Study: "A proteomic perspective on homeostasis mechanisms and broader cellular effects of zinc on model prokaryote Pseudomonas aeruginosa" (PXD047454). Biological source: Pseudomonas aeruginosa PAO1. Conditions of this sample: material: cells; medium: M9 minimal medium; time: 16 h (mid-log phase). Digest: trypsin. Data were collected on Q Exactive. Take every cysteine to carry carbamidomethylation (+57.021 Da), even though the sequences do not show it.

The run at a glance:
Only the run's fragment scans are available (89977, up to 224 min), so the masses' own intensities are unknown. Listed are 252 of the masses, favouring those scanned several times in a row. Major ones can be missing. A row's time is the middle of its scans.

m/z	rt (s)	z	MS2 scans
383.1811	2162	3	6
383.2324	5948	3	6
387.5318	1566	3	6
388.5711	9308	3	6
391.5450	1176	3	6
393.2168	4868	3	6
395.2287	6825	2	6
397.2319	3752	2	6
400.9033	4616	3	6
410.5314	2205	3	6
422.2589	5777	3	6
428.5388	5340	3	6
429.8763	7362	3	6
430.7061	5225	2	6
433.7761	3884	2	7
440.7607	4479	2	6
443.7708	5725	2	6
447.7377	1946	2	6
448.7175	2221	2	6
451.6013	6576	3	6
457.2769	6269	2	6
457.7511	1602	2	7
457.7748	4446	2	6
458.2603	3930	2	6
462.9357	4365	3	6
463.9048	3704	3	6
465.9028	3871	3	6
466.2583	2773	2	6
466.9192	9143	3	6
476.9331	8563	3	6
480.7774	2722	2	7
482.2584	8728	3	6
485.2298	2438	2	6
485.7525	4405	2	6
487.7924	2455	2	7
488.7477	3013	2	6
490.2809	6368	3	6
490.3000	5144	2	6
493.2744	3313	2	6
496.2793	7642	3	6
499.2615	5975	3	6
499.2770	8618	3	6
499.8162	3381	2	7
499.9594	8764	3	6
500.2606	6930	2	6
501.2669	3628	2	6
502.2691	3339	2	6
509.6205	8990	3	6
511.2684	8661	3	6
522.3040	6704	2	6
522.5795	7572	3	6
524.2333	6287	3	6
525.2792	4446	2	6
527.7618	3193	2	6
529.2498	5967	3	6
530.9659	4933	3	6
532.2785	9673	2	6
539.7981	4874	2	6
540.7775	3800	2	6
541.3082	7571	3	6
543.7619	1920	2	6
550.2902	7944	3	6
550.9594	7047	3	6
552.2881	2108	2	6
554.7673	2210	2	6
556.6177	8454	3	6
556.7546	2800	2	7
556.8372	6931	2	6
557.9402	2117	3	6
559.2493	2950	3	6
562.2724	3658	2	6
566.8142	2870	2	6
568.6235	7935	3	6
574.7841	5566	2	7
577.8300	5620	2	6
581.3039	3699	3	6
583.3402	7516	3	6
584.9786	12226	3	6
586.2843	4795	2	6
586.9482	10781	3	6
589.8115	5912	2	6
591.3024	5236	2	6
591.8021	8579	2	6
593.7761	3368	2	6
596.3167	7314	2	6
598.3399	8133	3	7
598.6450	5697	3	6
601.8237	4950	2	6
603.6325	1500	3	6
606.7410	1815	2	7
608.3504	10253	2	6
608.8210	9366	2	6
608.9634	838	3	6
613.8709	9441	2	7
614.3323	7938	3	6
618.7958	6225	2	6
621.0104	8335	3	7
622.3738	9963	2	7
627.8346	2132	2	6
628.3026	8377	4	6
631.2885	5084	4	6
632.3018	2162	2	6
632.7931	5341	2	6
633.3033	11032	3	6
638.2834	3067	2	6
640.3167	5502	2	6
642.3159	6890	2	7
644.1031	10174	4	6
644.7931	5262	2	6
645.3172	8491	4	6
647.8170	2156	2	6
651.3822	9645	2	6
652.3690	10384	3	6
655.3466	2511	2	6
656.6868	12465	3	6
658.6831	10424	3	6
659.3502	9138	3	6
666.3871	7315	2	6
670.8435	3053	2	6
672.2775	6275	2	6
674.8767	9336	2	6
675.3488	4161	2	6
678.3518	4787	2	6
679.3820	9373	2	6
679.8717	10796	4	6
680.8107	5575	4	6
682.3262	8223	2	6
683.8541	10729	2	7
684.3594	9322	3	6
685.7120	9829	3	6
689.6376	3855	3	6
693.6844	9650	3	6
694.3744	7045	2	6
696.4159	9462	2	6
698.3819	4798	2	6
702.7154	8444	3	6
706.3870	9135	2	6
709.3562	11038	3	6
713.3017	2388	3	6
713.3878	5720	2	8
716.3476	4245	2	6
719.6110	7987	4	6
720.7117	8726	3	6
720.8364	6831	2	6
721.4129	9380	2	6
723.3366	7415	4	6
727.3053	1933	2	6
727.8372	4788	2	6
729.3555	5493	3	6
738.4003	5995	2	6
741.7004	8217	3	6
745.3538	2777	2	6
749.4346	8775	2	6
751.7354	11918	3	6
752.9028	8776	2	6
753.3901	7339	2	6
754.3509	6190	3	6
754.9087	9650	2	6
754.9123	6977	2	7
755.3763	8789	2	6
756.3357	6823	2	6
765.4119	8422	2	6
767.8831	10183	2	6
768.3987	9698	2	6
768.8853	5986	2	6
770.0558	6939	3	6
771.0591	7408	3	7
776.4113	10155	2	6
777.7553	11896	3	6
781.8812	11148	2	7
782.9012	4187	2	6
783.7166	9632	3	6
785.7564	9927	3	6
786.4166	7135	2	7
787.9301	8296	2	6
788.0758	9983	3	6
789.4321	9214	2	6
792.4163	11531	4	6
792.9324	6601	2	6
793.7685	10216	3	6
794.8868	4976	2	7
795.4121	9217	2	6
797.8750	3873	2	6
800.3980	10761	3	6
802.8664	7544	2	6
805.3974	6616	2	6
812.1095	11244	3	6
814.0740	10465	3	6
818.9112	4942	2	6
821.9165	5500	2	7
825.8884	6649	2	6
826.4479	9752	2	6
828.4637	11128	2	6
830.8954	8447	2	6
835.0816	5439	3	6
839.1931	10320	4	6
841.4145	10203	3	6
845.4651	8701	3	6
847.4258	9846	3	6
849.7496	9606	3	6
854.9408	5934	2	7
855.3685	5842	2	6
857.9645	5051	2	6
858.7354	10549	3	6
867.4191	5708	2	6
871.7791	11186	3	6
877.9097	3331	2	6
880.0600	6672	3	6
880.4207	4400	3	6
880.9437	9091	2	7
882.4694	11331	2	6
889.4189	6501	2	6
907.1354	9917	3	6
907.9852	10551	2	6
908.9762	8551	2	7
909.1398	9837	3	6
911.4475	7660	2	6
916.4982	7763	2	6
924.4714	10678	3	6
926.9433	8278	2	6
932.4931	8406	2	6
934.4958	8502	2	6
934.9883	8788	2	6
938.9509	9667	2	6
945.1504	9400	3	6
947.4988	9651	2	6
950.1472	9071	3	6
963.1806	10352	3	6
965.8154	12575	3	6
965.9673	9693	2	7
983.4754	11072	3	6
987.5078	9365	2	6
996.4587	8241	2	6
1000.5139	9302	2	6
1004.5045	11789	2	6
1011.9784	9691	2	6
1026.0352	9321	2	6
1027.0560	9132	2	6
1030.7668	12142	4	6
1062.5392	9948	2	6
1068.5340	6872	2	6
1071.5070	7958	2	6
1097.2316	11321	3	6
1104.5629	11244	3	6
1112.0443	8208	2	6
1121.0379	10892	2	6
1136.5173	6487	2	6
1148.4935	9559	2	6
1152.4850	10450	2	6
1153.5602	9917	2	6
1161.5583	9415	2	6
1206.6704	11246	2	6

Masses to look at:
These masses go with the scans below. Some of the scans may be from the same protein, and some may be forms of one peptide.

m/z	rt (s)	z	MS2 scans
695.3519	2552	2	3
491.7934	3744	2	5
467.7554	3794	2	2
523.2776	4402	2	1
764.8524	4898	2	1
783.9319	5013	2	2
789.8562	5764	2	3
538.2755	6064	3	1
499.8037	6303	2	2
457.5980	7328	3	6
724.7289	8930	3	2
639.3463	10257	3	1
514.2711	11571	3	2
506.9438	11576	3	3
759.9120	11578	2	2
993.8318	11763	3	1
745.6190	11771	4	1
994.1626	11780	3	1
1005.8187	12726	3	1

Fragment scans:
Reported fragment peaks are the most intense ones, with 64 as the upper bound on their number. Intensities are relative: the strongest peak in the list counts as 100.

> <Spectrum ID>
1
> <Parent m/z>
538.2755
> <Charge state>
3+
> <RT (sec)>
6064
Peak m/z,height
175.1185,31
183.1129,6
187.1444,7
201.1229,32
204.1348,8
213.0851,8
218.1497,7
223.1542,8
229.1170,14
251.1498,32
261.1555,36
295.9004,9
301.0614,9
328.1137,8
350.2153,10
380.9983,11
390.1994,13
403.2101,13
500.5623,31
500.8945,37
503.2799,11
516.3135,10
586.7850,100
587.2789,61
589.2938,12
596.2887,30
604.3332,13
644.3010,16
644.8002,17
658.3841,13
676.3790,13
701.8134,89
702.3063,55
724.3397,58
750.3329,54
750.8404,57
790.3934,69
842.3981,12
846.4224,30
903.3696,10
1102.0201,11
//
Best candidate: HLVMDAGVGETLEGGK - 0.90
Annotation:
204.1348 y2
261.1555 y3
390.1994 y4
503.2799 y5
604.3332 y6
790.3934 y8
251.1498 b2
350.2153 b3
596.2887 b5
724.3397 b7
403.2101 b8-H2O++
223.1542 a2

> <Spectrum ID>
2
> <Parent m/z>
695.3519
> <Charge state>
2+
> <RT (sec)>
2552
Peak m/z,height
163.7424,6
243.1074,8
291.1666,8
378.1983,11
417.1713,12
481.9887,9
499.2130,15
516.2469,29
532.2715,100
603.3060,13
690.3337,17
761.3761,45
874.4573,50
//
Best candidate: SSQNVIASAPGSSGK - 0.99
Annotation:
291.1666 y3
378.1983 y4
532.2715 y6
603.3060 y7
690.3337 y8
761.3761 y9
874.4573 y10
417.1713 b4
516.2469 b5
499.2130 b5-NH3
243.1074 QN internal

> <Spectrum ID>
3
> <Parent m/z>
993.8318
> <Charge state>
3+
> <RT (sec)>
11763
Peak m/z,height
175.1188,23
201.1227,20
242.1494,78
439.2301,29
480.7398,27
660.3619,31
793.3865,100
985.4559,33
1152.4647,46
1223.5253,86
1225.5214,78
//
Best candidate: IQLAQSLASGAAFVTQAVAEDDGPEAYTR - 0.60; alternatively something unlisted - 0.40
Annotation:
175.1188 y1
439.2301 y3
793.3865 y7
1152.4647 y10
1223.5253 y11
242.1494 b2
201.1227 SL internal

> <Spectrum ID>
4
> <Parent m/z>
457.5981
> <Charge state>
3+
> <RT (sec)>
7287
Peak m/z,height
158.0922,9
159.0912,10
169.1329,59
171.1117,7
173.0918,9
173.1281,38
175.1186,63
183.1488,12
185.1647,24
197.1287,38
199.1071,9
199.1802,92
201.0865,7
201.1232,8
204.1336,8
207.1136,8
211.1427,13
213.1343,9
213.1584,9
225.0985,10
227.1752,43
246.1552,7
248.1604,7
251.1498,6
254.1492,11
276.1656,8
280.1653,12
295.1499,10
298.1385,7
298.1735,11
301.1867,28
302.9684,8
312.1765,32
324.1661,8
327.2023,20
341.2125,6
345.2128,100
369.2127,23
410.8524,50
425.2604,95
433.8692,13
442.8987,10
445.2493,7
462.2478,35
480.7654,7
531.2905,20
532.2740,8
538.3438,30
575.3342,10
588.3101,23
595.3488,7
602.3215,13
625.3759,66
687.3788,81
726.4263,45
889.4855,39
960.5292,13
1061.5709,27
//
Best candidate: LPVTAYTSILHR - 0.99
Annotation:
175.1186 y1
312.1765 y2
425.2604 y3
213.1343 y3++
538.3438 y4
625.3759 y5
726.4263 y6
889.4855 y7
445.2493 y7++
960.5292 y8
480.7654 y8++
1061.5709 y9
531.2905 y9++
211.1427 b2
158.0922 y1-NH3
295.1499 y2-NH3
183.1488 a2
280.1653 PVT-H2O internal
298.1735 PVT internal
369.2127 PVTA internal
532.2740 PVTAY internal

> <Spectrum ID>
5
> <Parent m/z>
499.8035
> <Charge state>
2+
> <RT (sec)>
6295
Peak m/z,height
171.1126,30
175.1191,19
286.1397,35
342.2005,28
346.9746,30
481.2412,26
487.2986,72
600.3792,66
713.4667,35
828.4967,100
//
Best candidate: AVDLLIQAR - 0.99
Annotation:
175.1191 y1
487.2986 y4
600.3792 y5
713.4667 y6
828.4967 y7
171.1126 b2
286.1397 b3
342.2005 DLL internal

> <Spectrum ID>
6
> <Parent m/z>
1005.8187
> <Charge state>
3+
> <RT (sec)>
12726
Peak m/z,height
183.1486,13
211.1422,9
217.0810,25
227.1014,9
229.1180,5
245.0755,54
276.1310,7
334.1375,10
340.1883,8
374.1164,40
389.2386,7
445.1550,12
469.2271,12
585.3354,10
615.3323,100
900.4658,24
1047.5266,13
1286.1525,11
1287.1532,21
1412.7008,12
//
Best candidate: no peptide assigned

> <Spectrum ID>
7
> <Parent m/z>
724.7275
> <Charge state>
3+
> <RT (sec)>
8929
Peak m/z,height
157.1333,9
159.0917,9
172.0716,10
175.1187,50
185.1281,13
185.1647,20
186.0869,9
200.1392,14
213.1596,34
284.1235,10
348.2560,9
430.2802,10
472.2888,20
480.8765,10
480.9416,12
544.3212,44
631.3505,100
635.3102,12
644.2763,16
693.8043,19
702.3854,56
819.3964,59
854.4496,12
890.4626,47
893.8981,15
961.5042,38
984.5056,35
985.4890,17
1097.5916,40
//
Best candidate: LVLEQTNADLLASTASGGALAR at M+1 - 0.90
Annotation:
175.1187 y1
430.2802 y4
544.3212 y6
631.3505 y7
702.3854 y8
890.4626 y10
961.5042 y11
213.1596 b2
984.5056 b9
1097.5916 b10
185.1647 a2
157.1333 LA-CO internal
185.1281 LA internal
186.0869 NA internal

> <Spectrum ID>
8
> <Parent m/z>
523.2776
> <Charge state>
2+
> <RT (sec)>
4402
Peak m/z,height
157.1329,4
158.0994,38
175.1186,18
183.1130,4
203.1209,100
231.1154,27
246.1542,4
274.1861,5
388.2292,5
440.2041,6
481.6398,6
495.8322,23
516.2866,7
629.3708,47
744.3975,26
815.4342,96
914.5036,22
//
Best candidate: MVADLQNVR - 0.99
Annotation:
175.1186 y1
274.1861 y2
388.2292 y3
516.2866 y4
629.3708 y5
744.3975 y6
815.4342 y7
914.5036 y8
231.1154 b2
203.1209 a2

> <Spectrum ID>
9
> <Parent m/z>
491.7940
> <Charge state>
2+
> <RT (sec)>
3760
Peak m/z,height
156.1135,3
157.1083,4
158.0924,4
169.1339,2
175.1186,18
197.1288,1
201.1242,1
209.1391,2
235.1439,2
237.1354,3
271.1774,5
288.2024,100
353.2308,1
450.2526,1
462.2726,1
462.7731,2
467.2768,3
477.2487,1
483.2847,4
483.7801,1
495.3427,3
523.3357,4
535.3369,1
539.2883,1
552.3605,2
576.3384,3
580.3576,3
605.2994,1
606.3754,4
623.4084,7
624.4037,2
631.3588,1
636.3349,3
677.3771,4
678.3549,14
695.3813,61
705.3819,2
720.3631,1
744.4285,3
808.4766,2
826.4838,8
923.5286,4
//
Best candidate: RPVNLDLR - 0.95
Annotation:
175.1186 y1
288.2024 y2
826.4838 y7
353.2308 b3
467.2768 b4
580.3576 b5
695.3813 b6
808.4766 b7
157.1083 y1-H2O
158.0924 y1-NH3
271.1774 y2-NH3
237.1354 b2-NH3
450.2526 b4-NH3
677.3771 b6-H2O
678.3549 b6-NH3
552.3605 a5
483.2847 precursor-NH3++
169.1339 PV-CO internal
197.1288 PV internal

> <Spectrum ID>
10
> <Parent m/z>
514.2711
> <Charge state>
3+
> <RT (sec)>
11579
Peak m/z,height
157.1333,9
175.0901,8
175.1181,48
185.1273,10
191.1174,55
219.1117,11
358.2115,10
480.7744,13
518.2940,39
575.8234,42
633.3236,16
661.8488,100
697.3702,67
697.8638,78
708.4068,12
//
Best candidate: FAGDLLAVVDTLER plus a sodium ion in place of a proton (+21.982 Da), site not determined - 0.40; alternatively something unlisted - 0.60
Annotation:
175.1181 y1
518.2940 y4
575.8234 y10++
661.8488 y12++
697.3702 y13++
219.1117 b2
191.1174 a2
157.1333 LA-CO internal
185.1273 LA internal

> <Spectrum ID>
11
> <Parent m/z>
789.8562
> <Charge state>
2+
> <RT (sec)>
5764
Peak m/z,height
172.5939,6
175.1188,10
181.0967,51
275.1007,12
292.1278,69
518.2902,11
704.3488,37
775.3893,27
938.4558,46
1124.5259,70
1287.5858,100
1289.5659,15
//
Best candidate: YQYGEYAGETLER - 0.99
Annotation:
175.1188 y1
518.2902 y4
704.3488 y6
775.3893 y7
938.4558 y8
1124.5259 y10
1287.5858 y11
292.1278 b2
275.1007 b2-NH3

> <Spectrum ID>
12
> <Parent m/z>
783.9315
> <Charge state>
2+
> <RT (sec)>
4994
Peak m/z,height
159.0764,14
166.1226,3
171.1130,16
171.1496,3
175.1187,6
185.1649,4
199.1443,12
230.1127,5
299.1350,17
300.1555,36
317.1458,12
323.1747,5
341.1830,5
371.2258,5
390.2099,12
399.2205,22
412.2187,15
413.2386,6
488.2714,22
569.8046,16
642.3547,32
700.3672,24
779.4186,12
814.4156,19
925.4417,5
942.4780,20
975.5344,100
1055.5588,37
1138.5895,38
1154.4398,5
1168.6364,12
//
Best candidate: VAEVILQNPQQATR - 0.99
Annotation:
175.1187 y1
700.3672 y6
814.4156 y7
942.4780 y8
1055.5588 y9
1168.6364 y10
171.1130 b2
300.1555 b3
399.2205 b4
925.4417 y8-NH3
371.2258 a4
413.2386 AEVI internal

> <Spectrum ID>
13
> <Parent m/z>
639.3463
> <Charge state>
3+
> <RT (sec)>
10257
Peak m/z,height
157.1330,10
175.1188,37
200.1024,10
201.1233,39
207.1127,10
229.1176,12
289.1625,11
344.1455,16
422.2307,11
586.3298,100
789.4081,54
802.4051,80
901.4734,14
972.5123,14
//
Best candidate: FSIAALAQAAAVSEPTVNR - 0.90
Annotation:
175.1188 y1
289.1625 y2
586.3298 y5
802.4051 y7
901.4734 y8
972.5123 y9
207.1127 a2
200.1024 AQ internal
201.1233 SI internal

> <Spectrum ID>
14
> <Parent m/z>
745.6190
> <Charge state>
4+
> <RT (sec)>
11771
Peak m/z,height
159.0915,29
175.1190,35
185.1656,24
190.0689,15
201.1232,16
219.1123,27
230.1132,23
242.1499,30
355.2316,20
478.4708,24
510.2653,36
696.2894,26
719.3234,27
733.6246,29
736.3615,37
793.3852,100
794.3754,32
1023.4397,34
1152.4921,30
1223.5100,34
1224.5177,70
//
Best candidate: IQLAQSLASGAAFVTQAVAEDDGPEAYTR - 0.90
Annotation:
175.1190 y1
510.2653 y4
736.3615 y6
793.3852 y7
1023.4397 y9
1152.4921 y10
1223.5100 y11
242.1499 b2
355.2316 b3
201.1232 SL internal
219.1123 AF internal
230.1132 TQ internal

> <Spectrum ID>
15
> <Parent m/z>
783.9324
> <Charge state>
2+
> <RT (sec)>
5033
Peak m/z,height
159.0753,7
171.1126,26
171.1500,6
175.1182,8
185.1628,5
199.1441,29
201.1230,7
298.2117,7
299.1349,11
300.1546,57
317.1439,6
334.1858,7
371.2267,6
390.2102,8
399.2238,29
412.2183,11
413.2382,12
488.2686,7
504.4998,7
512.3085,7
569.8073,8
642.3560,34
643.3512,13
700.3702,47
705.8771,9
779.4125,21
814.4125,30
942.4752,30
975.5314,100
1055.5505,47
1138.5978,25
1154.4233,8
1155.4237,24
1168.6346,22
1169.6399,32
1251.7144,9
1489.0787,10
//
The same precursor as scan 12. Recurring here: that scan's b3, b4, y1, y6, y7, y8, y9 and y10.
Best candidate: VAEVILQNPQQATR - 0.99
Annotation:
175.1182 y1
700.3702 y6
814.4125 y7
942.4752 y8
1055.5505 y9
1168.6346 y10
171.1126 b2
300.1546 b3
399.2238 b4
512.3085 b5
371.2267 a4
413.2382 AEVI internal
Likely co-fragmented peptide: SAASLYPVHPEAVAR/2 at m/z 784.41, with b2 159.0753, b4 317.1439, y6 642.3560, y7 779.4125, y9 975.5314, y10 1138.5978

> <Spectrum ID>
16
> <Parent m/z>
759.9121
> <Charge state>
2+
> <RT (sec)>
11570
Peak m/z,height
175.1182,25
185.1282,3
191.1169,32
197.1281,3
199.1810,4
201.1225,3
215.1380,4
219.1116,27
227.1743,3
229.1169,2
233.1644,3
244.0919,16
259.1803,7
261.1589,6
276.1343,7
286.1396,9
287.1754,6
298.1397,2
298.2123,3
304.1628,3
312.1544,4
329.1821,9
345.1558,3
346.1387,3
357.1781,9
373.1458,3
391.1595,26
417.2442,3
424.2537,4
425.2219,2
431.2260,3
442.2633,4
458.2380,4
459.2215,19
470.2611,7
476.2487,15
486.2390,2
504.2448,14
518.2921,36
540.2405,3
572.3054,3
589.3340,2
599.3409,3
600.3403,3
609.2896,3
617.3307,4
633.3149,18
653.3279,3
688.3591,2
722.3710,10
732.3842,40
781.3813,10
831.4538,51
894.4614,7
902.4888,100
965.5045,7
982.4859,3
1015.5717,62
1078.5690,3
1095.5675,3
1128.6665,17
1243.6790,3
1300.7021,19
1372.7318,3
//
Best candidate: FAGDLLAVVDTLER - 0.99
Annotation:
175.1182 y1
304.1628 y2
417.2442 y3
518.2921 y4
633.3149 y5
732.3842 y6
831.4538 y7
902.4888 y8
1015.5717 y9
1128.6665 y10
1243.6790 y11
1300.7021 y12
219.1116 b2
276.1343 b3
391.1595 b4
504.2448 b5
617.3307 b6
688.3591 b7
373.1458 b4-H2O
486.2390 b5-H2O
191.1169 a2
476.2487 a5
589.3340 a6
185.1282 LA internal
197.1281 TL-H2O internal
199.1810 LL-CO internal
201.1225 DL-CO internal
215.1380 TL internal
227.1743 LL internal
229.1169 DL internal
244.0919 AGD internal
286.1396 GDL internal
298.2123 LLA internal
357.1781 AGDL internal

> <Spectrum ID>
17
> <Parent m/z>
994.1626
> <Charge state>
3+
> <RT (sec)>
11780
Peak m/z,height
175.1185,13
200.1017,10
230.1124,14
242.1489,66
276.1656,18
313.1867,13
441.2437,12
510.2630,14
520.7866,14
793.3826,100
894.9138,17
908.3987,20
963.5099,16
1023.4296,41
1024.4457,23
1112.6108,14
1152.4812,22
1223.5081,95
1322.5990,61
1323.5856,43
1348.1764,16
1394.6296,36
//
Best candidate: IQLAQSLASGAAFVTQAVAEDDGPEAYTR at M+1 - 0.90
Annotation:
175.1185 y1
276.1656 y2
510.2630 y4
793.3826 y7
908.3987 y8
1023.4296 y9
1152.4812 y10
1223.5081 y11
1322.5990 y12
242.1489 b2
200.1017 AQ internal
230.1124 TQ internal
313.1867 QLA internal
441.2437 QLAQ internal

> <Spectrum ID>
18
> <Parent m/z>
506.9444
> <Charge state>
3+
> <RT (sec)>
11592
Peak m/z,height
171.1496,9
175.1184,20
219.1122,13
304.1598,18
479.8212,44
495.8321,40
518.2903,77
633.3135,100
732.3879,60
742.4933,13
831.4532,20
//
The same neutral mass as scan 16, at another charge and at about the same time. Shared peaks include that scan's b2, y1, y2, y4, y5, y6 and y7.
Best candidate: FAGDLLAVVDTLER - 0.99
Annotation:
175.1184 y1
304.1598 y2
518.2903 y4
633.3135 y5
732.3879 y6
831.4532 y7
219.1122 b2

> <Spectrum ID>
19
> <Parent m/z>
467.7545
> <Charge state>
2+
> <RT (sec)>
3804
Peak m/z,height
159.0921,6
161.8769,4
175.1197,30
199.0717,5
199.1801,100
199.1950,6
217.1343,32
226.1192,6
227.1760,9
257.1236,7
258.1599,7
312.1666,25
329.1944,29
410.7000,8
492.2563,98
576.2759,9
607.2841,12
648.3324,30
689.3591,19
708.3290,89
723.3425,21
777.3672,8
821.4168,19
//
Best candidate: LITDYPGR - 0.99
Annotation:
175.1197 y1
329.1944 y3
492.2563 y4
607.2841 y5
708.3290 y6
821.4168 y7
227.1760 b2
312.1666 y3-NH3
199.1801 a2

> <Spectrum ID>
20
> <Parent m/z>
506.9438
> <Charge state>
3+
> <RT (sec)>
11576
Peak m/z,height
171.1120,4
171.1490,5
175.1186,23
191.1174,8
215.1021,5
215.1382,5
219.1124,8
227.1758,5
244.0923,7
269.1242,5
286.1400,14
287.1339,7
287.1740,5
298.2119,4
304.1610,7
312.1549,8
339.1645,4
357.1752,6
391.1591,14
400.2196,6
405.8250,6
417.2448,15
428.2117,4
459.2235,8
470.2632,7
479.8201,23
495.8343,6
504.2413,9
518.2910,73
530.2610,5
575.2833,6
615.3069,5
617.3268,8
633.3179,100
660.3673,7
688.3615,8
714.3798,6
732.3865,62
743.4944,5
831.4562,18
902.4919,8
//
Same neutral mass as scan 16, at another charge and at about the same time. Recurring here: scan 16's y1, y2, y3, y4, y5, y6, y7 and y8.
Best candidate: FAGDLLAVVDTLER - 0.99
Annotation:
175.1186 y1
304.1610 y2
417.2448 y3
518.2910 y4
633.3179 y5
732.3865 y6
831.4562 y7
902.4919 y8
219.1124 b2
391.1591 b4
504.2413 b5
617.3268 b6
688.3615 b7
287.1339 y2-NH3
400.2196 y3-NH3
615.3069 y5-H2O
714.3798 y6-H2O
191.1174 a2
660.3673 a7
171.1120 AV internal
215.1021 VD internal
215.1382 TL internal
227.1758 LL internal
244.0923 AGD internal
286.1400 GDL internal
298.2119 LLA internal
357.1752 AGDL internal

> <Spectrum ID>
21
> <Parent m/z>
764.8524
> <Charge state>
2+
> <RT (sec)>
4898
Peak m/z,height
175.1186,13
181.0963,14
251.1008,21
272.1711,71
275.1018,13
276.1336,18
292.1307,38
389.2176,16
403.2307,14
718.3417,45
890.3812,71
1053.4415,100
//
Best candidate: LAYQYGDEADVER - 0.90
Annotation:
175.1186 y1
403.2307 y3
718.3417 y6
890.3812 y8
1053.4415 y9
292.1307 YQ internal

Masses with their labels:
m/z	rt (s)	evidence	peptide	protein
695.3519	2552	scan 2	SSQNVIASAPGSSGK	Autotransporter domain-containing protein (Q9I6G3)
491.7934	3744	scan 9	RPVNLDLR	sdhC
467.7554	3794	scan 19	LITDYPGR	Autotransporter domain-containing protein (Q9I6G3)
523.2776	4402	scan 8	MVADLQNVR	grpE
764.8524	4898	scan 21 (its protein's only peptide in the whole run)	LAYQYGDEADVER	tRNA-(Ms[2]io[6]A)-hydroxylase (Q9I2V2) (rests on one peptide)
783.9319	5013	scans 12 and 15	VAEVILQNPQQATR	hexR
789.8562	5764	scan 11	YQYGEYAGETLER	Autotransporter domain-containing protein (Q9I6G3)
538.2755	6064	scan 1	HLVMDAGVGETLEGGK	sdhC
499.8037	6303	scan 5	AVDLLIQAR	hexR
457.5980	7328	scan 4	LPVTAYTSILHR	sdhC
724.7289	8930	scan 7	LVLEQTNADLLASTASGGALAR at M+1	Autotransporter domain-containing protein (Q9I6G3)
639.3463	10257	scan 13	FSIAALAQAAAVSEPTVNR	hexR
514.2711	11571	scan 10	FAGDLLAVVDTLER with a sodium ion in place of a proton (+21.982 Da) (unlocalised) (only a guess)	grpE, if the peptide is right
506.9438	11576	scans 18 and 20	FAGDLLAVVDTLER	grpE
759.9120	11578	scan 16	FAGDLLAVVDTLER	grpE
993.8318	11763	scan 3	IQLAQSLASGAAFVTQAVAEDDGPEAYTR (uncertain)	hexR, if the peptide is right
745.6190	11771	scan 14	IQLAQSLASGAAFVTQAVAEDDGPEAYTR	hexR
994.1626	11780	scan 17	IQLAQSLASGAAFVTQAVAEDDGPEAYTR at M+1	hexR
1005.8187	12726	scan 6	not assigned	-

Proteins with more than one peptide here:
- Scans 1, 4 and 9: 3 peptides of Succinate dehydrogenase cytochrome b556 subunit (sdhC, Q9I3D7). These scans cover residues 9-16, 20-31 and 91-106 of its 128 residues.
- Scans 2, 7, 11 and 19: 4 peptides of Autotransporter domain-containing protein (PA0328, Q9I6G3). These scans cover residues 23-43, 79-93 and 310-331 of its 647 residues.
- Scans 5, 12, 13, 14, 15 and 17: 4 peptides of HTH-type transcriptional regulator HexR (hexR, O68281). These scans cover residues 22-54, 69-97 and 122-130 of its 285 residues. Scan 3 may belong here too.
- Scans 8, 16, 18 and 20: 2 peptides of Protein GrpE (grpE, Q9HV42). These scans cover residues 44-52 and 70-83 of its 186 residues. Scan 10 may belong here too.